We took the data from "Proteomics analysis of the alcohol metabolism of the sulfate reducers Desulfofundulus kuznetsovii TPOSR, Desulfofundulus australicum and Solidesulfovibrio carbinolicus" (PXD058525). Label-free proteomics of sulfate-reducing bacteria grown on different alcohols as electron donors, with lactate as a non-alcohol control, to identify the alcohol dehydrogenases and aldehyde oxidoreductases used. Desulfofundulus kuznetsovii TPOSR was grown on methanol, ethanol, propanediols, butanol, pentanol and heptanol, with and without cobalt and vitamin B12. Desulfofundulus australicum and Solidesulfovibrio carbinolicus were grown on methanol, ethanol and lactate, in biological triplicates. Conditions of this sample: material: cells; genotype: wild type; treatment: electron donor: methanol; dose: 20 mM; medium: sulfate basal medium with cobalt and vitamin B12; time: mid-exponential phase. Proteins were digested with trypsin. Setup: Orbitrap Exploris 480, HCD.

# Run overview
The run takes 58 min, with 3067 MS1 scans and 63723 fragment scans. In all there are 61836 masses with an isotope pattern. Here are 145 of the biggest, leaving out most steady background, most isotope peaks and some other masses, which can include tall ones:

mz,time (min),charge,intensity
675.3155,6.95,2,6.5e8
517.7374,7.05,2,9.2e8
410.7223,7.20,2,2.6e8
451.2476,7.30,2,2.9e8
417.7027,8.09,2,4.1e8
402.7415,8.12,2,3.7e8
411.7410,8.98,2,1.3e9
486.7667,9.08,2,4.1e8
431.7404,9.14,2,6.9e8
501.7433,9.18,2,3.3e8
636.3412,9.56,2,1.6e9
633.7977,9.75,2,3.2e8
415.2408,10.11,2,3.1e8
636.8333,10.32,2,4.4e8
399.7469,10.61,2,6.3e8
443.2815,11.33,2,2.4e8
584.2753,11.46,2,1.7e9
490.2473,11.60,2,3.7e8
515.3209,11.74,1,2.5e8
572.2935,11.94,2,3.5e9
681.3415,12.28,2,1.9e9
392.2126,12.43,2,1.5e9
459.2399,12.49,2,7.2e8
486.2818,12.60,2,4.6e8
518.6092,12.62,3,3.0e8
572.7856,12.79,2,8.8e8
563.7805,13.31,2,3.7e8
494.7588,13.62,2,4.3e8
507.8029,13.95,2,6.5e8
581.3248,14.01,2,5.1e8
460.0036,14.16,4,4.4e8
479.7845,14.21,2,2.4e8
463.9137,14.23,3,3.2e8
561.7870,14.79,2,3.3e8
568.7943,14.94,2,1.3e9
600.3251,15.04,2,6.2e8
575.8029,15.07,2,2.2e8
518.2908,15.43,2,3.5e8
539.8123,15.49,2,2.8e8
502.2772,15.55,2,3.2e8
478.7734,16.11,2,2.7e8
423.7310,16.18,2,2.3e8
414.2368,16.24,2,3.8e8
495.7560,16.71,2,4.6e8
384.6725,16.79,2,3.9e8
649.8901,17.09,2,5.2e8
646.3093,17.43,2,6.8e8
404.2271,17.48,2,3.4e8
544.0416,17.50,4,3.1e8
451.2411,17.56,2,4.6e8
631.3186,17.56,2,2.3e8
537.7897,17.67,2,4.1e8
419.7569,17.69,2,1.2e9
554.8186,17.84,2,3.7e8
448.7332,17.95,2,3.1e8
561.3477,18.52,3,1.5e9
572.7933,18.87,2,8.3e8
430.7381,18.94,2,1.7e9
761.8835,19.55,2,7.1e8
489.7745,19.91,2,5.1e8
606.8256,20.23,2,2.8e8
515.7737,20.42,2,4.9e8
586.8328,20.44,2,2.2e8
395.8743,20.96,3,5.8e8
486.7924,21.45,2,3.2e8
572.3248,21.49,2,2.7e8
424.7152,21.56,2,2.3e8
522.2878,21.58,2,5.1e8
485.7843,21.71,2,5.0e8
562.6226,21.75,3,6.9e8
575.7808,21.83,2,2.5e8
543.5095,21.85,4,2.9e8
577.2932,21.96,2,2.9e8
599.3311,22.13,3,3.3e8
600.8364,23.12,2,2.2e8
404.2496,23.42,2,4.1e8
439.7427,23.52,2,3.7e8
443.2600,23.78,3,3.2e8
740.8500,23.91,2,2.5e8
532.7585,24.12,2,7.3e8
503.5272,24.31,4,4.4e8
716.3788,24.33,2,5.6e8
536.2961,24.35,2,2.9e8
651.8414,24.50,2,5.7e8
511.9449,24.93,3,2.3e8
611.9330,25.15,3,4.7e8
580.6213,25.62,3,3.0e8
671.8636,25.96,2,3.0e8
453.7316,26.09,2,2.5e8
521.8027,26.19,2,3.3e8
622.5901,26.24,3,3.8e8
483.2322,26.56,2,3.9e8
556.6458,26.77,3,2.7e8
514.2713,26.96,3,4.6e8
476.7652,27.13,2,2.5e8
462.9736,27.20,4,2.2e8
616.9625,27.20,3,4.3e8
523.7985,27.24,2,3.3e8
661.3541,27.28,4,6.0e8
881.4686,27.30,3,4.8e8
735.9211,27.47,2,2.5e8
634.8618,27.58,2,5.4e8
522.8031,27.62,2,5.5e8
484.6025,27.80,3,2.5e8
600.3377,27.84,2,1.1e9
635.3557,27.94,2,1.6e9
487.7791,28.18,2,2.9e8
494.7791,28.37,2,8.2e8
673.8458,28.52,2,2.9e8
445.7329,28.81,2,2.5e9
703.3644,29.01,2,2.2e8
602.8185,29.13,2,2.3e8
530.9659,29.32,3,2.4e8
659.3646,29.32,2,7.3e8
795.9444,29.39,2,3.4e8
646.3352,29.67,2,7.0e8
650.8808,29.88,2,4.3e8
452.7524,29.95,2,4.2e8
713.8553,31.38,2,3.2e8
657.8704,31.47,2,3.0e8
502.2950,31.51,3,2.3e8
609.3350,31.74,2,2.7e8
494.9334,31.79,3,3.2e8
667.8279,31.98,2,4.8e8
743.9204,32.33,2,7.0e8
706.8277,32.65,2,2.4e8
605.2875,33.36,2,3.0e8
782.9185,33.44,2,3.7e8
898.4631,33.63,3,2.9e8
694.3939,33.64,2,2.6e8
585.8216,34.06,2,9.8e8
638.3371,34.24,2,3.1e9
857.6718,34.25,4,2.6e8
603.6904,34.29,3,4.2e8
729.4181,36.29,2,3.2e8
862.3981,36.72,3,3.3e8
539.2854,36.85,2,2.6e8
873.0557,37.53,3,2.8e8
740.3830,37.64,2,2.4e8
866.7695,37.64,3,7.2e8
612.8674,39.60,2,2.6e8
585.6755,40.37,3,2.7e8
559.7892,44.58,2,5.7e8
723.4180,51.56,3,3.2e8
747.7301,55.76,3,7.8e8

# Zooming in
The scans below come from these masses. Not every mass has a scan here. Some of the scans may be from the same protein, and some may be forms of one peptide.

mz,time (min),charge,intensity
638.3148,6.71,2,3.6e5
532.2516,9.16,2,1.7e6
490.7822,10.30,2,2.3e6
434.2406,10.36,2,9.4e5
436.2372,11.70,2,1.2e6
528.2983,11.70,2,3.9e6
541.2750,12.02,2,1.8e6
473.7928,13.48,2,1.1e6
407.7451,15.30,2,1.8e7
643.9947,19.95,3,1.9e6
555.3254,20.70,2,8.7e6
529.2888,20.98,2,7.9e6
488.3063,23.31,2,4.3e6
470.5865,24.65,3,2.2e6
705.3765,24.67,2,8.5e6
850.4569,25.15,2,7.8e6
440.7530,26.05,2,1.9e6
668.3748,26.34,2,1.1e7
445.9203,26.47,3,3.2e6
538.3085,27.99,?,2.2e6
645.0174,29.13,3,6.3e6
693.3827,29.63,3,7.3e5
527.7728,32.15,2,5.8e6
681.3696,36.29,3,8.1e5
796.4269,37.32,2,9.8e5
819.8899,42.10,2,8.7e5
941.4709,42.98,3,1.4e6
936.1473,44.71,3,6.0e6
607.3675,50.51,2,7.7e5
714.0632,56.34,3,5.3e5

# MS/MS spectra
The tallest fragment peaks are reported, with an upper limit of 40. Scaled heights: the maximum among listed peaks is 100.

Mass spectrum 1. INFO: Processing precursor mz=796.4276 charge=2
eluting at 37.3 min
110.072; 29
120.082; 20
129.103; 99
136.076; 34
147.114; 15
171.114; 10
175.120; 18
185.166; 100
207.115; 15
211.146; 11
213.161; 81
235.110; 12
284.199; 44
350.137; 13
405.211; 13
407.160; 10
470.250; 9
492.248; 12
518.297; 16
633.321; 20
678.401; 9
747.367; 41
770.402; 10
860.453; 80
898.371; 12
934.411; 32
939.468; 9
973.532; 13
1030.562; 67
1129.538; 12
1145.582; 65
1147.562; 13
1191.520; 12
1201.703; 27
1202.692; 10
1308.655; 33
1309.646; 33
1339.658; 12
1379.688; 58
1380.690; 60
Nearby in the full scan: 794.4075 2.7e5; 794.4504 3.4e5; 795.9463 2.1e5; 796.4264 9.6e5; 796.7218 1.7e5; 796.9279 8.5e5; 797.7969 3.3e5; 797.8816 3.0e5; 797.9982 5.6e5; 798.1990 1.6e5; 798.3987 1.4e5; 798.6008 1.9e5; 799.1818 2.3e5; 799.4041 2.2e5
Candidate: LVAYDGIINDITER, very strong
Protein: Diguanylate cyclase (C3Y92_01915, A0A4V0YQE9, Solidesulfovibrio carbinolicus)
Identified fragments: 136.076 -> Imm-Y; 171.114 -> int. VA; 175.120 -> y_1; 185.166 -> a_2; 207.115 -> int. AY-CO; 213.161 -> b_2; 235.110 -> int. AY; 284.199 -> b_3; 350.137 -> int. AYD; 405.211 -> y_3; 407.160 -> int. AYDG; 518.297 -> y_4; 633.321 -> y_5; 747.367 -> y_6; 860.453 -> y_7; 973.532 -> y_8; 1030.562 -> y_9; 1145.582 -> y_10; 1308.655 -> y_11; 1379.688 -> y_12; 1380.690 -> y_12 iso1

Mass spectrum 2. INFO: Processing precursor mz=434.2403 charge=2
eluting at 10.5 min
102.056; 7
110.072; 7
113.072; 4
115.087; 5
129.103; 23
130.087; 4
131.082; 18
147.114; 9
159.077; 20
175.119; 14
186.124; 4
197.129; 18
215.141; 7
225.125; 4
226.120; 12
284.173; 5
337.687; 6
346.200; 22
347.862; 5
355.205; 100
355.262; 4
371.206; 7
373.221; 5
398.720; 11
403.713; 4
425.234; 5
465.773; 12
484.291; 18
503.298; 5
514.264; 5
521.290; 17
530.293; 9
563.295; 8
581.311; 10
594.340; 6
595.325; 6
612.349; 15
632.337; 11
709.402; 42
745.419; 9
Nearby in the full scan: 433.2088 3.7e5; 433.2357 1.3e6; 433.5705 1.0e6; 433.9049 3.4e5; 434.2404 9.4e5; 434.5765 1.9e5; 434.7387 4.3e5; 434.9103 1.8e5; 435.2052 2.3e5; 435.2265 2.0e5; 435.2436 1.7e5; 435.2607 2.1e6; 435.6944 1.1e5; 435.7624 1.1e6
Candidate: ASPQISHK, very strong
Protein: Acyl-CoA synthetase (C3Y92_09500, A0A4P6HLJ4, Solidesulfovibrio carbinolicus)
Identified fragments: 110.072 -> Imm-H; 129.103 -> y_1-H2O; 130.087 -> y_1-NH3; 131.082 -> a_2; 147.114 -> y_1; 159.077 -> b_2; 226.120 -> int. PQ; 284.173 -> y_2; 346.200 -> y_6-H2O++; 355.205 -> y_6++; 371.206 -> y_3; 398.720 -> y_7++; 425.234 -> precursor-H2O++; 484.291 -> y_4; 563.295 -> int. PQISH; 594.340 -> y_5-H2O; 595.325 -> y_5-NH3; 612.349 -> y_5; 709.402 -> y_6

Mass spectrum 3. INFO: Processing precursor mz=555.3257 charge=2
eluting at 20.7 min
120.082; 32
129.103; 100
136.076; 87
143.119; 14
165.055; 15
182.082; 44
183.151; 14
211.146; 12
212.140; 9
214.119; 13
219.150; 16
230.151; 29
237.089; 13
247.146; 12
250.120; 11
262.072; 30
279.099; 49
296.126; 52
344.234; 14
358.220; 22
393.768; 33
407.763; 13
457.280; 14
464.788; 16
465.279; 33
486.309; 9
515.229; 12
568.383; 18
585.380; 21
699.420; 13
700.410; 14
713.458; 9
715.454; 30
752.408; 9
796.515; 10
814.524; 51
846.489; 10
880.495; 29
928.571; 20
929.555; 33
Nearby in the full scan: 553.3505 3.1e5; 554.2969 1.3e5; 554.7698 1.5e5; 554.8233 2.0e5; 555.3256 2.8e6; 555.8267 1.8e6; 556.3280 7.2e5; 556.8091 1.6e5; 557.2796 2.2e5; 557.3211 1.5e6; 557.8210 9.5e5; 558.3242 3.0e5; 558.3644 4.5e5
Candidate: TKKPIFVNY, very strong
Protein: Acyl-CoA synthetase (C3Y92_09500, A0A4P6HLJ4, Solidesulfovibrio carbinolicus)
Identified fragments: 120.082 -> Imm-F; 136.076 -> Imm-Y; 182.082 -> y_1; 183.151 -> int. PI-CO; 211.146 -> int. PI; 212.140 -> b_2-H2O; 214.119 -> int. VN; 219.150 -> b_4-H2O++; 230.151 -> b_2; 247.146 -> int. FV; 279.099 -> y_2-NH3; 296.126 -> y_2; 407.763 -> b_7++; 464.788 -> b_8++; 486.309 -> int. KPIF; 568.383 -> b_5; 715.454 -> b_6; 752.408 -> y_6; 796.515 -> b_7-H2O; 814.524 -> b_7; 880.495 -> y_7; 928.571 -> b_8

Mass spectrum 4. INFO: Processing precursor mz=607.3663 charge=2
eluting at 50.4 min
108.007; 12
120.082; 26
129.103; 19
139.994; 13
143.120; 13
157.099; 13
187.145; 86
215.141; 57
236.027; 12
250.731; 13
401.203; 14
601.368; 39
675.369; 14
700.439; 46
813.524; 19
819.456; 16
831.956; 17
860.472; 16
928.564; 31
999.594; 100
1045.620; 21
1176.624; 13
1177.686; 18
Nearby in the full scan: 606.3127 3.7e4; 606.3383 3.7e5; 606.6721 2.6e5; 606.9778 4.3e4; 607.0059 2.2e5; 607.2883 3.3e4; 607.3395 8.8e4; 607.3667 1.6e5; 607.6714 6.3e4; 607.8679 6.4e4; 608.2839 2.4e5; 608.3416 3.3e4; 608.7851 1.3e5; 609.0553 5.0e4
Candidate: TLADIVALIER, very strong
Protein: Methyl-accepting chemotaxis protein (C3Y92_15640, A0A4P6HPG9, Solidesulfovibrio carbinolicus)
Identified fragments: 187.145 -> a_2; 215.141 -> b_2; 401.203 -> b_4; 601.368 -> y_5; 700.439 -> y_6; 813.524 -> y_7; 928.564 -> y_8; 999.594 -> y_9

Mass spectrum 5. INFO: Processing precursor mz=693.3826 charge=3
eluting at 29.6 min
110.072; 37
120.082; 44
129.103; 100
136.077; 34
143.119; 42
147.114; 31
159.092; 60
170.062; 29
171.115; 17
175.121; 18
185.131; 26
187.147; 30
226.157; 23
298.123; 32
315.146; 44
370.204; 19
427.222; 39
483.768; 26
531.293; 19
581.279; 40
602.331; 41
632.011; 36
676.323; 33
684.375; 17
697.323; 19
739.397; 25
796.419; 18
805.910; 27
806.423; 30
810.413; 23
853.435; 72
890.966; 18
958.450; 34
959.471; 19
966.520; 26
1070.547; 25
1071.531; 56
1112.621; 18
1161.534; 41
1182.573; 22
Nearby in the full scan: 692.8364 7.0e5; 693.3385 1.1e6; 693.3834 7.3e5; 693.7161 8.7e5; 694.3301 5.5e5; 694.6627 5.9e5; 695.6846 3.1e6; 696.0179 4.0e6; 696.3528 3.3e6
Candidate: LALGLKQDMAALGGHAEGIGR, very strong
Protein: Methyl-accepting chemotaxis protein (C3Y92_15640, A0A4P6HPG9, Solidesulfovibrio carbinolicus)
Identified fragments: 110.072 -> Imm-H; 175.121 -> y_1; 185.131 -> b_2; 370.204 -> y_7++; 427.222 -> y_9++; 483.768 -> y_10++; 531.293 -> y_5; 602.331 -> y_6; 632.011 -> y_19+++; 739.397 -> y_7; 796.419 -> y_8; 805.910 -> y_16++; 853.435 -> y_9; 890.966 -> y_18++; 966.520 -> y_10; 1112.621 -> b_11

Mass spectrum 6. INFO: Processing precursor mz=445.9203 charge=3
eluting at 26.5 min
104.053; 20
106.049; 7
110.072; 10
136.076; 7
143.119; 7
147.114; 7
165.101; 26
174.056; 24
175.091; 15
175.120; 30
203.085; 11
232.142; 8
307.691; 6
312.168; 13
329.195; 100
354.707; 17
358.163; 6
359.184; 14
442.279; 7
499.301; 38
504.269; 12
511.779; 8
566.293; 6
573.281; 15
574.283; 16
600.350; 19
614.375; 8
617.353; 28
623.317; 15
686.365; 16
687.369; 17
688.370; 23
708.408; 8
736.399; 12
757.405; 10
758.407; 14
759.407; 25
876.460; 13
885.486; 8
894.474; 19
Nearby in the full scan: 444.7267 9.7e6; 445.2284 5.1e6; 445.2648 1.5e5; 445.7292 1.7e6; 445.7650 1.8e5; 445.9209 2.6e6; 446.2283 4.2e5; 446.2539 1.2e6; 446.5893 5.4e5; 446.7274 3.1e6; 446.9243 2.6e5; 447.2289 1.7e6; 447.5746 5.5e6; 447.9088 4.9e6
Candidate: LSLHDGLTGLPGR, very strong
Protein: Diguanylate cyclase (C3Y92_01915, A0A4V0YQE9, Solidesulfovibrio carbinolicus)
Identified fragments: 110.072 -> Imm-H; 165.101 -> y_3++; 175.120 -> y_1; 232.142 -> y_2; 312.168 -> y_3-NH3; 329.195 -> y_3; 442.279 -> y_4; 499.301 -> y_5; 511.779 -> y_10++; 566.293 -> b_5; 600.350 -> y_6; 623.317 -> b_6; 708.408 -> a_7; 736.399 -> b_7; 876.460 -> b_9-H2O; 885.486 -> y_9; 894.474 -> b_9

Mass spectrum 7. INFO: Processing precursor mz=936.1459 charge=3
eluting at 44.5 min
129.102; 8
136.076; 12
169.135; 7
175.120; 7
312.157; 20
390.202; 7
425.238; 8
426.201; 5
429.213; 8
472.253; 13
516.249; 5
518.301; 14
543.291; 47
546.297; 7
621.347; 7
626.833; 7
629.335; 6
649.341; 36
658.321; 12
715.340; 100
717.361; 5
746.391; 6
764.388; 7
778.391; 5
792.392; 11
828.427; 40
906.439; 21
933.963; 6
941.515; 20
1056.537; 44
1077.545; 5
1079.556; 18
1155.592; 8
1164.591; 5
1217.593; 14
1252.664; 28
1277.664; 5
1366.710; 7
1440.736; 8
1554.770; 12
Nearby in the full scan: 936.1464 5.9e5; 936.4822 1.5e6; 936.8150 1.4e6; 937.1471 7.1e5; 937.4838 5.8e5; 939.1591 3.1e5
Candidate: MKEFLPPYASLYNPVDLIGDAPAER, very strong
Protein: Acyl-CoA synthetase (C3Y92_09500, A0A4P6HLJ4, Solidesulfovibrio carbinolicus)
Identified fragments: 136.076 -> Imm-Y; 175.120 -> y_1; 312.157 -> int. PVD; 390.202 -> int. EFL; 425.238 -> int. PVDL; 426.201 -> int. NPVD; 429.213 -> int. PPYA; 472.253 -> y_4; 516.249 -> int. PPYAS; 518.301 -> int. KEFL; 543.291 -> y_5; 621.347 -> a_5; 626.833 -> y_12++; 629.335 -> int. PPYASL; 649.341 -> b_5; 658.321 -> y_6; 715.340 -> y_7; 746.391 -> b_6; 828.427 -> y_8; 941.515 -> y_9; 1056.537 -> y_10; 1077.545 -> b_9; 1079.556 -> y_20++; 1155.592 -> y_11; 1164.591 -> b_10; 1252.664 -> y_12; 1277.664 -> b_11; 1366.710 -> y_13; 1440.736 -> b_12; 1554.770 -> b_13

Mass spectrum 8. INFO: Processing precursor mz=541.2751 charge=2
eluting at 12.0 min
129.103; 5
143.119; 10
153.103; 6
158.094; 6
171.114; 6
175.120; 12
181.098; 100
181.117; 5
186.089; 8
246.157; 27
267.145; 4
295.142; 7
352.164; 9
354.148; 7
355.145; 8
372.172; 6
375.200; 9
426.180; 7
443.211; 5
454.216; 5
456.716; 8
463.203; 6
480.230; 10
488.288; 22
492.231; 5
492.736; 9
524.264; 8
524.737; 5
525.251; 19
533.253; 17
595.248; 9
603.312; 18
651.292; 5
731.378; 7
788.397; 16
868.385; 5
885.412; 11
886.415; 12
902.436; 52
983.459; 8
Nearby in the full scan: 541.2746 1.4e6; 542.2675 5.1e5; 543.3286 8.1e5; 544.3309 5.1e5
Candidate: HAAQAVEEAR, moderate
Protein: Methyl-accepting chemotaxis protein (C3Y92_15640, A0A4P6HPG9, Solidesulfovibrio carbinolicus), if the peptide is right
Identified fragments: 158.094 -> y_1-NH3; 175.120 -> y_1; 246.157 -> y_2; 375.200 -> y_3; 454.216 -> b_9++; 603.312 -> y_5

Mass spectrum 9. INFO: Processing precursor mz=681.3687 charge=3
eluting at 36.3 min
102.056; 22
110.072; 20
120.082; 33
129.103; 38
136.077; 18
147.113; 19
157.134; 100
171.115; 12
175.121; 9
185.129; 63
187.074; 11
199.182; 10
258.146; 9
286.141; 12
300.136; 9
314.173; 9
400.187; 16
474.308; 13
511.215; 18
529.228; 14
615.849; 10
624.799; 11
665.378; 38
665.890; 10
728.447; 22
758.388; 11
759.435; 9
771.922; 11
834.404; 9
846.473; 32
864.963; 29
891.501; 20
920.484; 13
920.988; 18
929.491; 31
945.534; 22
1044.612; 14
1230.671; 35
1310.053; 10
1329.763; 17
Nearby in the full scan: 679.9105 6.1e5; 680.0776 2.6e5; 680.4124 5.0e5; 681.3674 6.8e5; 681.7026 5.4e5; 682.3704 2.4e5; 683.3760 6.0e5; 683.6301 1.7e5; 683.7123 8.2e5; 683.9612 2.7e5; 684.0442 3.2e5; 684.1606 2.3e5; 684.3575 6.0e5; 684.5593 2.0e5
Candidate: ALEGENVVGEVVSGIDKAQK, very strong
Protein: Methyl-accepting chemotaxis protein (C3Y92_15640, A0A4P6HPG9, Solidesulfovibrio carbinolicus)
Identified fragments: 102.056 -> Imm-E; 129.103 -> y_1-H2O; 147.113 -> y_1; 157.134 -> a_2; 171.115 -> int. GI; 185.129 -> b_2; 187.074 -> int. EG; 258.146 -> y_2-NH3; 286.141 -> int. VGE; 314.173 -> b_3; 400.187 -> int. GENV; 474.308 -> y_4; 615.849 -> y_12++; 665.378 -> y_13++; 759.435 -> y_7; 771.922 -> y_15++; 846.473 -> y_8; 864.963 -> y_17++; 920.484 -> y_18-H2O++; 920.988 -> y_18-NH3++; 929.491 -> y_18++; 945.534 -> y_9; 1044.612 -> y_10; 1230.671 -> y_12; 1329.763 -> y_13

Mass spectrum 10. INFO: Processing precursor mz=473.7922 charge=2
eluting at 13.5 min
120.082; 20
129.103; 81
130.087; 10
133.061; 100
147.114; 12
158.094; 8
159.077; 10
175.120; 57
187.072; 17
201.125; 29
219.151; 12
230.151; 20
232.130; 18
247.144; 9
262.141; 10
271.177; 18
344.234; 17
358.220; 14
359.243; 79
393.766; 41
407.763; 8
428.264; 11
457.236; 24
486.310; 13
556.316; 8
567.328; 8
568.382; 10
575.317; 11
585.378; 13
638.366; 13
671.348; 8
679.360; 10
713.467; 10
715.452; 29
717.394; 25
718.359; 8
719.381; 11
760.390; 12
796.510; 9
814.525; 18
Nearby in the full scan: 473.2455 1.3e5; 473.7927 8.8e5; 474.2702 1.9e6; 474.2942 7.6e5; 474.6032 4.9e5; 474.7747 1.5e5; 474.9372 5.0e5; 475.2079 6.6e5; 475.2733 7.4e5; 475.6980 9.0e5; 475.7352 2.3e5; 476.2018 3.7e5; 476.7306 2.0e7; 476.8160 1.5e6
Compared with scan 3, this peptide measures about 163.07 Da lighter. Recurring here: that scan's b_2, b_5, b_6, b_7 and b_7++. Moved by the same mass: that scan's y_2 to 133.061 (y_1 here).
Candidate: TKKPIFVN, strong
Protein: Acyl-CoA synthetase (C3Y92_09500, A0A4P6HLJ4, Solidesulfovibrio carbinolicus)
Identified fragments: 120.082 -> Imm-F; 133.061 -> y_1; 219.151 -> b_4-H2O++; 230.151 -> b_2; 232.130 -> y_2; 407.763 -> b_7++; 486.310 -> int. KPIF; 568.382 -> b_5; 715.452 -> b_6; 796.510 -> b_7-H2O; 814.525 -> b_7

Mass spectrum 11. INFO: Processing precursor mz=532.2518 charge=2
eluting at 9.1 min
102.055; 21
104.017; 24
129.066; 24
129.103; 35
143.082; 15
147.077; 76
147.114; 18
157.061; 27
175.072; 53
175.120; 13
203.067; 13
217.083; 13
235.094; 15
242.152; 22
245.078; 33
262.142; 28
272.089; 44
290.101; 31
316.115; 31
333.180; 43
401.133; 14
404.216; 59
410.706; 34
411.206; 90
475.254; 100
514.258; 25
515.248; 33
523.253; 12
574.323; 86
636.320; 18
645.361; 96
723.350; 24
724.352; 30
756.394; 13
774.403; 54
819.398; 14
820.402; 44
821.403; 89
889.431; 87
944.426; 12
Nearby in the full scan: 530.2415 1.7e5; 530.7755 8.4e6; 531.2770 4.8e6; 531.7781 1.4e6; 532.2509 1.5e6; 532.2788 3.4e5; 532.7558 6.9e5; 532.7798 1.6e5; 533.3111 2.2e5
Candidate: SSDEAVAAADK, very strong
Protein: Acyl-CoA synthetase (C3Y92_09500, A0A4P6HLJ4, Solidesulfovibrio carbinolicus)
Identified fragments: 102.055 -> Imm-E; 129.103 -> y_1-H2O; 143.082 -> int. AA; 147.077 -> a_2; 147.114 -> y_1; 157.061 -> b_2-H2O; 175.072 -> b_2; 203.067 -> int. SD; 217.083 -> int. DE-CO; 242.152 -> int. AVA; 245.078 -> int. DE; 262.142 -> y_2; 272.089 -> b_3-H2O; 290.101 -> b_3; 316.115 -> int. DEA; 333.180 -> y_3; 401.133 -> b_4-H2O; 404.216 -> y_4; 475.254 -> y_5; 574.323 -> y_6; 645.361 -> y_7; 756.394 -> y_8-H2O; 774.403 -> y_8; 889.431 -> y_9

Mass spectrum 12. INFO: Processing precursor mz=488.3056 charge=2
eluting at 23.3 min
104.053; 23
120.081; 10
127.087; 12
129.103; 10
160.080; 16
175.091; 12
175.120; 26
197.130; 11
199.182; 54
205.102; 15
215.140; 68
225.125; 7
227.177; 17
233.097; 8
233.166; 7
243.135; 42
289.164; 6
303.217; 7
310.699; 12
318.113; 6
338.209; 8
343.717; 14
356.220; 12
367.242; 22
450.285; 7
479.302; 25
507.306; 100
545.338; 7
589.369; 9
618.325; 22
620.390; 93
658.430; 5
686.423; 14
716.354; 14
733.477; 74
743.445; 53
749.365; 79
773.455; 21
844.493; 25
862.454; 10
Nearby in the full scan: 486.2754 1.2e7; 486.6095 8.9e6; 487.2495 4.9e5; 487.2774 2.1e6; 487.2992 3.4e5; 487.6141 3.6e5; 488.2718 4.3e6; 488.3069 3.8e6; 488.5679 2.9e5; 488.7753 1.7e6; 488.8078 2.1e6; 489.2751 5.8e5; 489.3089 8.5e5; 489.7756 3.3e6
Candidate: EIIIGFKR, strong
Protein: Acyl-CoA synthetase (C3Y92_09500, A0A4P6HLJ4, Solidesulfovibrio carbinolicus)
Identified fragments: 120.081 -> Imm-F; 175.120 -> y_1; 199.182 -> int. II-CO; 215.140 -> a_2; 225.125 -> b_2-H2O; 227.177 -> int. II; 243.135 -> b_2; 303.217 -> y_2; 310.699 -> y_5++; 338.209 -> b_3-H2O; 356.220 -> b_3; 367.242 -> y_6++; 450.285 -> y_3; 479.302 -> precursor-H2O++; 507.306 -> y_4; 620.390 -> y_5; 733.477 -> y_6

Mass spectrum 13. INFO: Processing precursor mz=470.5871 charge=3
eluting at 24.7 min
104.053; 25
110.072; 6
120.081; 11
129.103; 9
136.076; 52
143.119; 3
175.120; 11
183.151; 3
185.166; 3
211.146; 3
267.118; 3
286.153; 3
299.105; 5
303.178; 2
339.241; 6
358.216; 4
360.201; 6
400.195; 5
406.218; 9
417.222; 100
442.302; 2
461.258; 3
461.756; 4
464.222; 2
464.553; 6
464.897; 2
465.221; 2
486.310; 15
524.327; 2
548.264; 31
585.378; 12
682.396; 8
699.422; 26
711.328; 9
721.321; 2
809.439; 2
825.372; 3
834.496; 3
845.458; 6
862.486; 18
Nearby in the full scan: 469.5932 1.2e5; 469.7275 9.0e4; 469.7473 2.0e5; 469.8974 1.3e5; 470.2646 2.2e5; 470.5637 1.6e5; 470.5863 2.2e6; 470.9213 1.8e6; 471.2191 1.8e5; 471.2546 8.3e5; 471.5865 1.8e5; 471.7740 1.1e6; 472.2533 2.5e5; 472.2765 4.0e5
Candidate: KPIFVNYMGGQR, very strong
Protein: Acyl-CoA synthetase (C3Y92_09500, A0A4P6HLJ4, Solidesulfovibrio carbinolicus)
Identified fragments: 104.053 -> Imm-M; 120.081 -> Imm-F; 136.076 -> Imm-Y; 175.120 -> y_1; 183.151 -> int. PI-CO; 211.146 -> int. PI; 286.153 -> y_2-NH3; 303.178 -> y_2; 339.241 -> b_3; 358.216 -> int. PIF; 360.201 -> y_3; 400.195 -> y_4-NH3; 417.222 -> y_4; 486.310 -> b_4; 548.264 -> y_5; 585.378 -> b_5; 682.396 -> b_6-NH3; 699.422 -> b_6; 711.328 -> y_6; 825.372 -> y_7; 834.496 -> a_7; 845.458 -> b_7-NH3; 862.486 -> b_7

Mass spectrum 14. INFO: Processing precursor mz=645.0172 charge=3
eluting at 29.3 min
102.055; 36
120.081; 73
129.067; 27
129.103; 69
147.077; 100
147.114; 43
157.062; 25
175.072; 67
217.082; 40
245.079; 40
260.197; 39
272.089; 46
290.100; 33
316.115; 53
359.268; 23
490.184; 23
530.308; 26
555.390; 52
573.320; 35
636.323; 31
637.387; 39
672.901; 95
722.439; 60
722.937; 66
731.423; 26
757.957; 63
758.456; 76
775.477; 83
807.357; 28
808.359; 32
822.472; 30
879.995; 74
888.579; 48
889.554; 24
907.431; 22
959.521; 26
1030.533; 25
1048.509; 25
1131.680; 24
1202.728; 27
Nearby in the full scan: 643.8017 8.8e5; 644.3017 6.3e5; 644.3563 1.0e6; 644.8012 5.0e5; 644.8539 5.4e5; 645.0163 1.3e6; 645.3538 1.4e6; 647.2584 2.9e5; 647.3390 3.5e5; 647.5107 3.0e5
Relative to scan 11, this peptide measures about 869.54 Da heavier. Recurring here: that scan's b_2, b_3 and y_1. Shifted by that mass: scan 11's y_2 to 1131.680 (y_10 here), y_3 to 1202.728 (y_11 here).
Candidate: SSDEAVAAADKIGYPVVLK, very strong
Protein: Acyl-CoA synthetase (C3Y92_09500, A0A4P6HLJ4, Solidesulfovibrio carbinolicus)
Identified fragments: 102.055 -> Imm-E; 129.103 -> y_1-H2O; 147.077 -> a_2; 147.114 -> y_1; 157.062 -> b_2-H2O; 175.072 -> b_2; 217.082 -> int. DE-CO; 245.079 -> int. DE; 260.197 -> y_2; 272.089 -> b_3-H2O; 290.100 -> b_3; 316.115 -> int. DEA; 359.268 -> y_3; 490.184 -> b_5; 555.390 -> y_5; 637.387 -> y_12++; 672.901 -> y_13++; 722.439 -> y_14++; 722.937 -> y_14++ iso1; 757.957 -> y_15++; 758.456 -> y_7-NH3; 775.477 -> y_7; 822.472 -> y_16++; 879.995 -> y_17++; 1131.680 -> y_10; 1202.728 -> y_11

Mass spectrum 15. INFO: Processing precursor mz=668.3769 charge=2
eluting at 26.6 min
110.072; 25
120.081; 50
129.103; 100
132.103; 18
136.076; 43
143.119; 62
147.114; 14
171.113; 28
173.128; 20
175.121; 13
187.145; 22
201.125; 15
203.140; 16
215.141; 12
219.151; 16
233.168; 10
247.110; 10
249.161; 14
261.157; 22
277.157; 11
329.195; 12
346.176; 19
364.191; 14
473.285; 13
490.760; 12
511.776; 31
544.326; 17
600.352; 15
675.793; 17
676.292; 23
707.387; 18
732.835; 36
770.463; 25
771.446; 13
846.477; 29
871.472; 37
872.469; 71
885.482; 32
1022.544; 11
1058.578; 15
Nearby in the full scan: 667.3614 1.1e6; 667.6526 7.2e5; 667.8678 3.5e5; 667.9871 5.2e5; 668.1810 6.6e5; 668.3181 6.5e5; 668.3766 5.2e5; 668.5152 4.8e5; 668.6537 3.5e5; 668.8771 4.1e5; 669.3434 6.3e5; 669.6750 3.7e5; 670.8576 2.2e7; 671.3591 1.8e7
The same neutral mass as scan 6, at another charge and at about the same time. Recurring here: that scan's y_1, y_3, y_6, y_9 and y_10++.
Candidate: LSLHDGLTGLPGR, very strong
Protein: Diguanylate cyclase (C3Y92_01915, A0A4V0YQE9, Solidesulfovibrio carbinolicus)
Identified fragments: 110.072 -> Imm-H; 173.128 -> a_2; 175.121 -> y_1; 201.125 -> b_2; 329.195 -> y_3; 511.776 -> y_10++; 600.352 -> y_6; 770.463 -> y_8; 885.482 -> y_9; 1022.544 -> y_10

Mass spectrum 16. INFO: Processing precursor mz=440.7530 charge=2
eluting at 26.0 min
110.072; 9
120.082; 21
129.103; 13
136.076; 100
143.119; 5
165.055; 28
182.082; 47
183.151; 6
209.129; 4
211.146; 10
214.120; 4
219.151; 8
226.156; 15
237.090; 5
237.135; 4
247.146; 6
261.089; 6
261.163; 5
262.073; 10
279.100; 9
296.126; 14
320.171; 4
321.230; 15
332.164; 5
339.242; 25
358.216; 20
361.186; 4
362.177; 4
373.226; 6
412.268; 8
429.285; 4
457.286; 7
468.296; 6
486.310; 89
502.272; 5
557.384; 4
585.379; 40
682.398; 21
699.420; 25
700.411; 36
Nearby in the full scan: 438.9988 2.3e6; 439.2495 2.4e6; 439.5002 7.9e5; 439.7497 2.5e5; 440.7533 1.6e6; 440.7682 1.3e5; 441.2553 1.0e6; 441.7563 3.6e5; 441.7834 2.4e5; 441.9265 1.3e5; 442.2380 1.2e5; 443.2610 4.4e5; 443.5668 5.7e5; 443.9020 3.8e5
Compared with scan 3, the neutral mass is about 229.15 Da lighter. Shared peaks include scan 3's y_1 and y_2. Shifted by that mass: scan 3's b_5 to 339.242 (b_3 here), b_6 to 486.310 (b_4 here), b_7 to 585.379 (b_5 here), b_8 to 699.420 (b_6 here).
Candidate: KPIFVNY, very strong
Protein: Acyl-CoA synthetase (C3Y92_09500, A0A4P6HLJ4, Solidesulfovibrio carbinolicus)
Identified fragments: 120.082 -> Imm-F; 136.076 -> Imm-Y; 182.082 -> y_1; 183.151 -> int. PI-CO; 209.129 -> b_2-NH3; 211.146 -> int. PI; 214.120 -> int. VN; 219.151 -> int. FV-CO; 226.156 -> b_2; 247.146 -> int. FV; 261.163 -> int. IF; 279.100 -> y_2-NH3; 296.126 -> y_2; 321.230 -> b_3-H2O; 339.242 -> b_3; 358.216 -> int. PIF; 361.186 -> int. FVN; 457.286 -> int. PIFV; 468.296 -> b_4-H2O; 486.310 -> b_4; 557.384 -> a_5; 585.379 -> b_5; 682.398 -> b_6-NH3; 699.420 -> b_6

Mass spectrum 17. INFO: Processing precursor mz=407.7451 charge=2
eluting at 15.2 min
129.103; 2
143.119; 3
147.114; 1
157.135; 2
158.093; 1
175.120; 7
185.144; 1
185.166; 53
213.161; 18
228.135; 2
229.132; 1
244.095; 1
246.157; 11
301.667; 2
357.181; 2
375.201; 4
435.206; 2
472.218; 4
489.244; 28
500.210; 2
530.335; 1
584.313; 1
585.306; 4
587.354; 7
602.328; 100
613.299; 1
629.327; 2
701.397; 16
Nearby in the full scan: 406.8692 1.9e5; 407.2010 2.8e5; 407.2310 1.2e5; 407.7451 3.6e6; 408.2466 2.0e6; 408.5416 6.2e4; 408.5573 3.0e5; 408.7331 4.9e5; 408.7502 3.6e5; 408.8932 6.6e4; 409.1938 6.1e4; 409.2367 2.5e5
Candidate: LVINEAR, very strong
Protein: Acyl-CoA synthetase (C3Y92_09500, A0A4P6HLJ4, Solidesulfovibrio carbinolicus)
Identified fragments: 158.093 -> y_1-NH3; 175.120 -> y_1; 185.166 -> a_2; 213.161 -> b_2; 228.135 -> int. IN; 229.132 -> y_2-NH3; 244.095 -> int. NE; 246.157 -> y_2; 301.667 -> y_5++; 357.181 -> int. INE; 375.201 -> y_3; 472.218 -> y_4-NH3; 489.244 -> y_4; 584.313 -> y_5-H2O; 585.306 -> y_5-NH3; 602.328 -> y_5; 701.397 -> y_6

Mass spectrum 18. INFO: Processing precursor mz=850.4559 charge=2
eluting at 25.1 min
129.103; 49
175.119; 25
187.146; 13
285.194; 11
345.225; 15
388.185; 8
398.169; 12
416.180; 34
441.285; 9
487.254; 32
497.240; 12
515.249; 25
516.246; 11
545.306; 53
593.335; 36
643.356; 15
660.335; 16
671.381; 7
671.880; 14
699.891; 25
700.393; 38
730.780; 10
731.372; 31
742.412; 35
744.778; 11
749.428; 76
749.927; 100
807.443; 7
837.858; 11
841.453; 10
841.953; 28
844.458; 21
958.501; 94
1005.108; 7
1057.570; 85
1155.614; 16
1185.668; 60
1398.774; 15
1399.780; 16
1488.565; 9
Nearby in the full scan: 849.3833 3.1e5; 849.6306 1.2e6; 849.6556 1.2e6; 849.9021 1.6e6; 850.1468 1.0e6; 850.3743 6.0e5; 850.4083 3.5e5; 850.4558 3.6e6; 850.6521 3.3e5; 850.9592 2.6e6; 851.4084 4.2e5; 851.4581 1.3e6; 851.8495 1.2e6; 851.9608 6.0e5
Candidate: SDVGGVKVNLADAEAVR, very strong
Protein: Acyl-CoA synthetase (C3Y92_09500, A0A4P6HLJ4, Solidesulfovibrio carbinolicus)
Identified fragments: 175.119 -> y_1; 285.194 -> int. GVK; 345.225 -> y_3; 388.185 -> a_5; 398.169 -> b_5-H2O; 416.180 -> b_5; 441.285 -> int. VKVN; 487.254 -> a_6; 497.240 -> b_6-H2O; 515.249 -> b_6; 545.306 -> y_5; 593.335 -> y_11++; 660.335 -> y_6; 671.381 -> y_13++; 699.891 -> y_14++; 700.393 -> y_14++ iso1; 731.372 -> y_7; 742.412 -> b_8; 749.428 -> y_15++; 749.927 -> y_15++ iso1; 841.453 -> precursor-H2O++; 841.953 -> precursor-NH3++; 844.458 -> y_8; 958.501 -> y_9; 1057.570 -> y_10; 1155.614 -> b_12; 1185.668 -> y_11; 1398.774 -> y_14; 1399.780 -> y_14 iso1

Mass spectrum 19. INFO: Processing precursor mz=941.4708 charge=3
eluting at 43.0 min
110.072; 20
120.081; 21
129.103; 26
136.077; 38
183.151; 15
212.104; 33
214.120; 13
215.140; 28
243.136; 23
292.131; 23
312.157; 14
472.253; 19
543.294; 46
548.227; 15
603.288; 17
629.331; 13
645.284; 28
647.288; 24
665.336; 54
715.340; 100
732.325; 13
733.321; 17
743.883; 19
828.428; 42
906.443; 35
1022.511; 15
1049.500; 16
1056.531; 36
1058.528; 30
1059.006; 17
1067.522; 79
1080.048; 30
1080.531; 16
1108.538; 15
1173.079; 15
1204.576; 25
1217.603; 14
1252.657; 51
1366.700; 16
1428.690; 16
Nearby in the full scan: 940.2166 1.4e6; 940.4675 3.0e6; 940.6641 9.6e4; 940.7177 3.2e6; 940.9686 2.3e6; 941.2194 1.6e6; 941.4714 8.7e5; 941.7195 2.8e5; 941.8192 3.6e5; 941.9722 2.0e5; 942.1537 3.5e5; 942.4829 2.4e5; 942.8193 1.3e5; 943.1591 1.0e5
Against scan 7, this peptide measures about 15.97 Da heavier. The peaks in common include that scan's y_4, y_5, y_7, y_8, y_10, y_12 and y_13.
Candidate: M(+15.99)KEFLPPYASLYNPVDLIGDAPAER, strong
Protein: Acyl-CoA synthetase (C3Y92_09500, A0A4P6HLJ4, Solidesulfovibrio carbinolicus)
Identified fragments: 120.081 -> Imm-F; 136.077 -> Imm-Y; 212.104 -> int. NP; 312.157 -> int. PVD; 472.253 -> y_4; 543.294 -> y_5; 629.331 -> int. PPYASL; 665.336 -> b_5; 715.340 -> y_7; 828.428 -> y_8; 1022.511 -> b_8; 1056.531 -> y_10; 1252.657 -> y_12; 1366.700 -> y_13

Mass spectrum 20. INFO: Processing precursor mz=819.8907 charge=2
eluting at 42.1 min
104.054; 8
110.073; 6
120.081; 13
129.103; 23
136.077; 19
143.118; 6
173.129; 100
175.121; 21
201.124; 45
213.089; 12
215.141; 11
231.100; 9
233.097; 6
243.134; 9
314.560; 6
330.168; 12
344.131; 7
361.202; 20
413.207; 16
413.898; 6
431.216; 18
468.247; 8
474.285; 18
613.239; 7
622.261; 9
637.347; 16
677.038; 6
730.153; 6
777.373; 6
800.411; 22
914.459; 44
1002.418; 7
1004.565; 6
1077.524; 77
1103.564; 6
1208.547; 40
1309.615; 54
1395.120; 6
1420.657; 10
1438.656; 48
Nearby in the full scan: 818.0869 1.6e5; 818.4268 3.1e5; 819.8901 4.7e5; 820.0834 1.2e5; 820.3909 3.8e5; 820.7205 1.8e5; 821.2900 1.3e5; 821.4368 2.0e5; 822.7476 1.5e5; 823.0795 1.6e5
Candidate: SIETMYNYYLWR, very strong
Protein: Acyl-CoA synthetase (C3Y92_09500, A0A4P6HLJ4, Solidesulfovibrio carbinolicus)
Identified fragments: 104.054 -> Imm-M; 136.077 -> Imm-Y; 173.129 -> a_2; 175.121 -> y_1; 201.124 -> b_2; 213.089 -> int. ET-H2O; 215.141 -> int. IE-CO; 231.100 -> int. ET; 233.097 -> int. TM; 243.134 -> int. IE; 330.168 -> b_3; 361.202 -> y_2; 413.207 -> b_4-H2O; 431.216 -> b_4; 474.285 -> y_3; 637.347 -> y_4; 800.411 -> y_5; 914.459 -> y_6; 1002.418 -> b_8; 1077.524 -> y_7; 1208.547 -> y_8; 1309.615 -> y_9; 1420.657 -> y_10-H2O; 1438.656 -> y_10

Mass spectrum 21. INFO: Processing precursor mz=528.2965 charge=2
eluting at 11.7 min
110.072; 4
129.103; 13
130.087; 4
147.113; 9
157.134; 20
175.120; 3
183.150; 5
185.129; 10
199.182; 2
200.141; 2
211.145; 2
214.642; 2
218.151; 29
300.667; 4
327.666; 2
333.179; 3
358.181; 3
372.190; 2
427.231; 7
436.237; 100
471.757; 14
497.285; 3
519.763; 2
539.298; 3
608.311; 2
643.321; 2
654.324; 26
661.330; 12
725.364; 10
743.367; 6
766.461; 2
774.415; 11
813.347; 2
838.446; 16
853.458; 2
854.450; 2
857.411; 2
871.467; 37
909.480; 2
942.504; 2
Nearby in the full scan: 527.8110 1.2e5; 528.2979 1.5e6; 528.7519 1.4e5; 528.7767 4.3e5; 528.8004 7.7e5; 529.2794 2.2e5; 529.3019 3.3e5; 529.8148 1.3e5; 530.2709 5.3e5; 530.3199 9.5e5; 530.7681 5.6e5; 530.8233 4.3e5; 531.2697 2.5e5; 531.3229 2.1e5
Candidate: LAPLGRDDAK, very strong
Protein: Acyl-CoA synthetase (C3Y92_09500, A0A4P6HLJ4, Solidesulfovibrio carbinolicus)
Identified fragments: 129.103 -> y_1-H2O; 130.087 -> y_1-NH3; 147.113 -> y_1; 157.134 -> a_2; 183.150 -> int. PL-CO; 185.129 -> b_2; 200.141 -> y_2-H2O; 211.145 -> int. PL; 218.151 -> y_2; 333.179 -> y_3; 427.231 -> y_8-H2O++; 436.237 -> y_8++; 471.757 -> y_9++; 539.298 -> int. PLGRD; 643.321 -> y_6-H2O; 654.324 -> int. PLGRDD; 661.330 -> y_6; 774.415 -> y_7; 838.446 -> b_8; 853.458 -> y_8-H2O; 871.467 -> y_8; 909.480 -> b_9; 942.504 -> y_9

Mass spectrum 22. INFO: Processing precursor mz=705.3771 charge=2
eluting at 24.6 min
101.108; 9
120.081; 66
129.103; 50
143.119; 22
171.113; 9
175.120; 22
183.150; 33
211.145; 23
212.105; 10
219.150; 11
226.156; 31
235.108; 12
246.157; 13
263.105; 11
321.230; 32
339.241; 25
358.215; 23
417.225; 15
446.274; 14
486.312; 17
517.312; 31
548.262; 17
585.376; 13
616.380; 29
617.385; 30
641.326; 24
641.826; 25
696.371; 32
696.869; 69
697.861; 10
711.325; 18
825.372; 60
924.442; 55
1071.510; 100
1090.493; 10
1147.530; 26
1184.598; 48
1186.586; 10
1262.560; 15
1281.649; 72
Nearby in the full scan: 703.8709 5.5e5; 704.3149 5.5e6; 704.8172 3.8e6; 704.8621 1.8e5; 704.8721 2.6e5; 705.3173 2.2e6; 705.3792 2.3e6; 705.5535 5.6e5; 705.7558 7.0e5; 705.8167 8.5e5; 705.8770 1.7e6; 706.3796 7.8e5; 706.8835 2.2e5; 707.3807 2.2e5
The same neutral mass as scan 13, in a different charge state and at about the same time. Recurring here: that scan's b_3, b_4, b_5, y_1, y_4, y_5, y_6 and y_7.
Candidate: KPIFVNYMGGQR, very strong
Protein: Acyl-CoA synthetase (C3Y92_09500, A0A4P6HLJ4, Solidesulfovibrio carbinolicus)
Identified fragments: 101.108 -> a_1; 120.081 -> Imm-F; 175.120 -> y_1; 183.150 -> int. PI-CO; 211.145 -> int. PI; 226.156 -> b_2; 321.230 -> b_3-H2O; 339.241 -> b_3; 358.215 -> int. PIF; 417.225 -> y_4; 486.312 -> b_4; 548.262 -> y_5; 585.376 -> b_5; 641.326 -> y_11++; 641.826 -> y_11++ iso1; 696.371 -> precursor-H2O++; 696.869 -> precursor-NH3++; 711.325 -> y_6; 825.372 -> y_7; 924.442 -> y_8; 1071.510 -> y_9; 1184.598 -> y_10; 1281.649 -> y_11

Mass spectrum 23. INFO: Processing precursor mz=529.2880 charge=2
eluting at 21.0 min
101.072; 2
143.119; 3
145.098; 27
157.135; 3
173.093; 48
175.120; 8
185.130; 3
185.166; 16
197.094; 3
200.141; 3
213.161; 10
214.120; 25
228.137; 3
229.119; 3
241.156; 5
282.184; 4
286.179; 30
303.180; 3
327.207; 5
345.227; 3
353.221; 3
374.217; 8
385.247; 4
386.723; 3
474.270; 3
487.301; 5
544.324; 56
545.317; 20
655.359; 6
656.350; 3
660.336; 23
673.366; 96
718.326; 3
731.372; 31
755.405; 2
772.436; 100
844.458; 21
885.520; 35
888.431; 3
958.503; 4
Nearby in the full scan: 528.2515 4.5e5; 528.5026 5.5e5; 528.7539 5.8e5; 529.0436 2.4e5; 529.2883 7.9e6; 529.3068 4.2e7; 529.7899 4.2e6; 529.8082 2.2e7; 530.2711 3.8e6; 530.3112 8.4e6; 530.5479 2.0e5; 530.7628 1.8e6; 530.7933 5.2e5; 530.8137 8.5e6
Compared with scan 18, this peptide measures about 642.34 Da lighter. Shared peaks include scan 18's y_1, y_3, y_6, y_7, y_8 and y_9.
Candidate: VNLADAEAVR, very strong
Protein: Acyl-CoA synthetase (C3Y92_09500, A0A4P6HLJ4, Solidesulfovibrio carbinolicus)
Identified fragments: 175.120 -> y_1; 197.094 -> b_2-NH3; 214.120 -> b_2; 327.207 -> b_3; 345.227 -> y_3; 474.270 -> y_4; 660.336 -> y_6; 731.372 -> y_7; 844.458 -> y_8; 958.503 -> y_9
Likely interfering peptide: TAIVEGLAQR (2+, m/z 529.31): 173.093 -> b_2; 286.179 -> b_3; 303.180 -> y_2; 374.217 -> y_3; 385.247 -> b_4; 487.301 -> y_4; 544.324 -> y_5; 673.366 -> y_6; 772.436 -> y_7; 885.520 -> y_8

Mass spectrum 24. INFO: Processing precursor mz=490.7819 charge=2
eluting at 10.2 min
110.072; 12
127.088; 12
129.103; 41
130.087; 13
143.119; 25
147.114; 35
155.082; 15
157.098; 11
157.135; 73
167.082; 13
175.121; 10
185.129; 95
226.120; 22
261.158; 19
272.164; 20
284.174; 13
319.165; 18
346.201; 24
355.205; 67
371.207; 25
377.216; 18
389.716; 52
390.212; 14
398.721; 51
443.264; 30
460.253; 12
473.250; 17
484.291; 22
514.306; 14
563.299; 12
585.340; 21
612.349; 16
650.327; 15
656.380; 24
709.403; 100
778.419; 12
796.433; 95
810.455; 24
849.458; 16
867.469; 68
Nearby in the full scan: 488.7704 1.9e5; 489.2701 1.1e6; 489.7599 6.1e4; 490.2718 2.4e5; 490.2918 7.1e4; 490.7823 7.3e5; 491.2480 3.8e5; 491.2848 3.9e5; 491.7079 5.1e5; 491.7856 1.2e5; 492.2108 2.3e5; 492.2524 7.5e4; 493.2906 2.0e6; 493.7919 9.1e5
Against scan 2, this peptide measures about 113.08 Da heavier. Shared peaks include that scan's y_1, y_2, y_3, y_4, y_5, y_6, y_6++ and y_7++. Shifted by that mass: scan 2's b_2 to 272.164 (b_3 here).
Candidate: IASPQISHK, very strong
Protein: Acyl-CoA synthetase (C3Y92_09500, A0A4P6HLJ4, Solidesulfovibrio carbinolicus)
Identified fragments: 110.072 -> Imm-H; 129.103 -> y_1-H2O; 130.087 -> y_1-NH3; 147.114 -> y_1; 157.135 -> a_2; 185.129 -> b_2; 226.120 -> int. PQ; 272.164 -> b_3; 284.174 -> y_2; 346.201 -> y_6-H2O++; 355.205 -> y_6++; 371.207 -> y_3; 389.716 -> y_7-H2O++; 390.212 -> y_7-NH3++; 398.721 -> y_7++; 484.291 -> y_4; 563.299 -> int. PQISH; 612.349 -> y_5; 709.403 -> y_6; 778.419 -> y_7-H2O; 796.433 -> y_7; 849.458 -> y_8-H2O; 867.469 -> y_8

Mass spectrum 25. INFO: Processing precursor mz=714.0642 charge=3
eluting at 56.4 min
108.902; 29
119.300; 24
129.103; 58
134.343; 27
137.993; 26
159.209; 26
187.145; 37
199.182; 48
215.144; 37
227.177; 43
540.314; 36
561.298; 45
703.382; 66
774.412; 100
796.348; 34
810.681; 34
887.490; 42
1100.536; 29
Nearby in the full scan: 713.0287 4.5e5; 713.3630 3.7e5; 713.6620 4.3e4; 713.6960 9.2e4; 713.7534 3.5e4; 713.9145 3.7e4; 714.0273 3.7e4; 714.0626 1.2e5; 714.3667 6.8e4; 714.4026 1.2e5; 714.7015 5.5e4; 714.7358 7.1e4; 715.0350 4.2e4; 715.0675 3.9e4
Candidate: AVQAAVLTALDEAIAAAVAESR, weak
Protein: Methyl-accepting chemotaxis protein (C3Y92_15640, A0A4P6HPG9, Solidesulfovibrio carbinolicus), if the peptide is right
Identified fragments: 540.314 -> b_6; 561.298 -> y_5; 703.382 -> y_7; 774.412 -> y_8; 887.490 -> y_9

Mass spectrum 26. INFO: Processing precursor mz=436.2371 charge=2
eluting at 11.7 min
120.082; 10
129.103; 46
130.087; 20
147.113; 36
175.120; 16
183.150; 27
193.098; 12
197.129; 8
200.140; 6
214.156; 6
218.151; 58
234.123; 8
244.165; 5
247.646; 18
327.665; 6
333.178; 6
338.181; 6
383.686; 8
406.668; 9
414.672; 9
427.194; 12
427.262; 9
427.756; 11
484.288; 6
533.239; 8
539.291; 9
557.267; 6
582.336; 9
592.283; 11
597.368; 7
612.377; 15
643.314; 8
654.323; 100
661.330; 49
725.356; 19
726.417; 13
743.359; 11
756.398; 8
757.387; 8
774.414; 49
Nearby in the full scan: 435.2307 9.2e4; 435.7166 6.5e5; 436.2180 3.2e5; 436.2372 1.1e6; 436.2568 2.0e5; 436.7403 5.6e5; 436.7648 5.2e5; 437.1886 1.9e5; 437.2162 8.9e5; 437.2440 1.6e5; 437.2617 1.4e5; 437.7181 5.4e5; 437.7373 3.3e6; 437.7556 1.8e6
Against scan 21, the neutral mass is about 184.12 Da lighter. The two peak together, so the shorter may have broken off the longer in the ion source. The peaks in common include that scan's y_1, y_2, y_3, y_6 and y_7. Moved by the same mass: scan 21's b_8 to 654.323 (b_6 here), b_9 to 725.356 (b_7 here).
Candidate: PLGRDDAK, very strong
Protein: Acyl-CoA synthetase (C3Y92_09500, A0A4P6HLJ4, Solidesulfovibrio carbinolicus)
Identified fragments: 129.103 -> y_1-H2O; 130.087 -> y_1-NH3; 147.113 -> y_1; 183.150 -> a_2; 200.140 -> y_2-H2O; 218.151 -> y_2; 327.665 -> b_6++; 333.178 -> y_3; 539.291 -> b_5; 643.314 -> y_6-H2O; 654.323 -> b_6; 661.330 -> y_6; 725.356 -> b_7; 756.398 -> y_7-H2O; 757.387 -> y_7-NH3; 774.414 -> y_7

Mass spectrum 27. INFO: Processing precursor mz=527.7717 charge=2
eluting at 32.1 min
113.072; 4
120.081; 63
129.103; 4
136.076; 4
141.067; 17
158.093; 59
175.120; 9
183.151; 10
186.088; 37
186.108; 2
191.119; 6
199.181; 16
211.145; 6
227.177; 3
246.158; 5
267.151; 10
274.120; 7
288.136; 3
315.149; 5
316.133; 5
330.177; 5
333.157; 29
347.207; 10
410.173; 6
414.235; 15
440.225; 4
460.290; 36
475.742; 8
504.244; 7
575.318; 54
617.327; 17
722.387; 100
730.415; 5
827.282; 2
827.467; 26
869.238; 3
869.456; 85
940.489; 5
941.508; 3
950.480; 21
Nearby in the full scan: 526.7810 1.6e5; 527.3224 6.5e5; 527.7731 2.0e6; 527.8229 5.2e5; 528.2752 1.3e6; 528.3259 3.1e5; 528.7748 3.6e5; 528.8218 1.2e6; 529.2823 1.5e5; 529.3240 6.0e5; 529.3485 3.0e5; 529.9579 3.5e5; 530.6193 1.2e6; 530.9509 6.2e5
Candidate: NAFFDITAR, very strong
Protein: Acyl-CoA synthetase (C3Y92_09500, A0A4P6HLJ4, Solidesulfovibrio carbinolicus)
Identified fragments: 120.081 -> Imm-F; 158.093 -> a_2; 175.120 -> y_1; 186.088 -> b_2; 246.158 -> y_2; 315.149 -> b_3-H2O; 316.133 -> b_3-NH3; 330.177 -> y_3-NH3; 333.157 -> b_3; 347.207 -> y_3; 410.173 -> int. FFD; 460.290 -> y_4; 575.318 -> y_5; 722.387 -> y_6; 869.456 -> y_7; 940.489 -> y_8
Likely interfering peptide: IIPLLEEAR (2+, m/z 527.32): 227.177 -> b_2; 504.244 -> y_4; 617.327 -> y_5; 730.415 -> y_6; 827.467 -> y_7

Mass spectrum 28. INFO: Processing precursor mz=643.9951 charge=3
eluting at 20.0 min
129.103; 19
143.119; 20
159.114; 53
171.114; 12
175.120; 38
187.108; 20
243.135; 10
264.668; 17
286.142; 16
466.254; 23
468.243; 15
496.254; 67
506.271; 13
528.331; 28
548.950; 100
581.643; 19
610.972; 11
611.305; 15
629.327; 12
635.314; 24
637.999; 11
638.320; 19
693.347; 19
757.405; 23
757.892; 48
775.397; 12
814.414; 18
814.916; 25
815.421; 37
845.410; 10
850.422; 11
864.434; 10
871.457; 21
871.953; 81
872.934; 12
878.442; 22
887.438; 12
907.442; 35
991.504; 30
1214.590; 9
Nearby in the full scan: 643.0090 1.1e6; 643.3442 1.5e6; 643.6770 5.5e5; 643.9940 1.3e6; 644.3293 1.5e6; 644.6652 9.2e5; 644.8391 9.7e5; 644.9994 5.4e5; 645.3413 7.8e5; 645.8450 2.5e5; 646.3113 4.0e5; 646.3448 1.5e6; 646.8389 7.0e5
Candidate: VADLEAERDRLQETER, strong
Protein: Diguanylate cyclase (C3Y92_01915, A0A4V0YQE9, Solidesulfovibrio carbinolicus)
Identified fragments: 143.119 -> a_2; 171.114 -> b_2; 175.120 -> y_1; 286.142 -> b_3; 466.254 -> y_7++; 548.950 -> y_13+++; 610.972 -> y_15+++; 611.305 -> y_15+++ iso1; 637.999 -> precursor-H2O+++; 638.320 -> precursor-NH3+++; 693.347 -> y_11-NH3++; 775.397 -> y_6; 814.414 -> y_13-NH3++; 814.916 -> y_13-NH3++ iso1; 815.421 -> y_13-NH3++ iso2; 878.442 -> b_15++; 907.442 -> y_15-NH3++

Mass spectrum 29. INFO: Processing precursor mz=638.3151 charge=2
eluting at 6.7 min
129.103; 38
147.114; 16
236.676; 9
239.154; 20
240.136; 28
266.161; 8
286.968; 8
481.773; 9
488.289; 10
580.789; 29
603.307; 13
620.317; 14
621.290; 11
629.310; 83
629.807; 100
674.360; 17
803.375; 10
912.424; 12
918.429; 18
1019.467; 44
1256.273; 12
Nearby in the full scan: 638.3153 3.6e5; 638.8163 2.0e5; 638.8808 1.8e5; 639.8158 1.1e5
Candidate: QKTDEADAAAQK, very strong
Protein: Methyl-accepting chemotaxis protein (C3Y92_15640, A0A4P6HPG9, Solidesulfovibrio carbinolicus)
Identified fragments: 129.103 -> y_1-H2O; 147.114 -> y_1; 239.154 -> b_2-H2O; 240.136 -> b_2-NH3; 488.289 -> y_5; 603.307 -> y_6; 629.310 -> precursor-H2O++; 629.807 -> precursor-NH3++; 803.375 -> y_8; 918.429 -> y_9; 1019.467 -> y_10

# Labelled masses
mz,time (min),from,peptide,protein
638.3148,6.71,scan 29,QKTDEADAAAQK,Methyl-accepting chemotaxis protein (A0A4P6HPG9)
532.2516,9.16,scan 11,SSDEAVAAADK,Acyl-CoA synthetase (A0A4P6HLJ4)
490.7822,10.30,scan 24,IASPQISHK,Acyl-CoA synthetase (A0A4P6HLJ4)
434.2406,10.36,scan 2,ASPQISHK,Acyl-CoA synthetase (A0A4P6HLJ4)
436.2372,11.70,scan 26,PLGRDDAK,Acyl-CoA synthetase (A0A4P6HLJ4)
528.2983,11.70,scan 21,LAPLGRDDAK,Acyl-CoA synthetase (A0A4P6HLJ4)
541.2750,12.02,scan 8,HAAQAVEEAR (uncertain),"Methyl-accepting chemotaxis protein (A0A4P6HPG9), if the peptide is right"
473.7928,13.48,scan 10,TKKPIFVN,Acyl-CoA synthetase (A0A4P6HLJ4)
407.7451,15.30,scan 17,LVINEAR,Acyl-CoA synthetase (A0A4P6HLJ4)
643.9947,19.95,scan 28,VADLEAERDRLQETER,Diguanylate cyclase (A0A4V0YQE9)
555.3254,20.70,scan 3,TKKPIFVNY,Acyl-CoA synthetase (A0A4P6HLJ4)
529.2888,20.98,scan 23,VNLADAEAVR,Acyl-CoA synthetase (A0A4P6HLJ4)
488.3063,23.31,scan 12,EIIIGFKR,Acyl-CoA synthetase (A0A4P6HLJ4)
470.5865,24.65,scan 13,KPIFVNYMGGQR,Acyl-CoA synthetase (A0A4P6HLJ4)
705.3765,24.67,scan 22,KPIFVNYMGGQR,Acyl-CoA synthetase (A0A4P6HLJ4)
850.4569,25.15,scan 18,SDVGGVKVNLADAEAVR,Acyl-CoA synthetase (A0A4P6HLJ4)
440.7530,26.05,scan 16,KPIFVNY,Acyl-CoA synthetase (A0A4P6HLJ4)
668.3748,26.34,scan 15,LSLHDGLTGLPGR,Diguanylate cyclase (A0A4V0YQE9)
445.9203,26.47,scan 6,LSLHDGLTGLPGR,Diguanylate cyclase (A0A4V0YQE9)
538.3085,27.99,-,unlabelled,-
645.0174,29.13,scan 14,SSDEAVAAADKIGYPVVLK,Acyl-CoA synthetase (A0A4P6HLJ4)
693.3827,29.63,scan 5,LALGLKQDMAALGGHAEGIGR,Methyl-accepting chemotaxis protein (A0A4P6HPG9)
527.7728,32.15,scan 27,NAFFDITAR,Acyl-CoA synthetase (A0A4P6HLJ4)
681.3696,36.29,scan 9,ALEGENVVGEVVSGIDKAQK,Methyl-accepting chemotaxis protein (A0A4P6HPG9)
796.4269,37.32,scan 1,LVAYDGIINDITER,Diguanylate cyclase (A0A4V0YQE9)
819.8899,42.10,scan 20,SIETMYNYYLWR,Acyl-CoA synthetase (A0A4P6HLJ4)
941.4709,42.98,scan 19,M(+15.99)KEFLPPYASLYNPVDLIGDAPAER,Acyl-CoA synthetase (A0A4P6HLJ4)
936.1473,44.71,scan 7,MKEFLPPYASLYNPVDLIGDAPAER,Acyl-CoA synthetase (A0A4P6HLJ4)
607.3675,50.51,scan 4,TLADIVALIER,Methyl-accepting chemotaxis protein (A0A4P6HPG9)
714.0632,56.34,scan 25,AVQAAVLTALDEAIAAAVAESR (uncertain),"Methyl-accepting chemotaxis protein (A0A4P6HPG9), if the peptide is right"

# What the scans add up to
- Scans 1, 6, 15 and 28: 3 peptides of Diguanylate cyclase (C3Y92_01915, A0A4V0YQE9, Solidesulfovibrio carbinolicus). These scans cover residues 19-34, 147-160 and 170-182 of its 339 residues.
- Scans 2, 3, 7, 10, 11, 12, 13, 14, 16, 17, 18, 19, 20, 21, 22, 23, 24, 26 and 27: 17 peptides of Acyl-CoA synthetase (C3Y92_09500, A0A4P6HLJ4, Solidesulfovibrio carbinolicus). These scans cover residues 339-363, 406-419, 444-455, 474-480, 511-564, 589-596 and 623-632 of its 701 residues.
- Scans 4, 5, 9 and 29: 4 peptides of Methyl-accepting chemotaxis protein (C3Y92_15640, A0A4P6HPG9, Solidesulfovibrio carbinolicus). These scans cover residues 274-285, 382-422 and 514-524 of its 592 residues. Scans 8 and 25 may belong here too.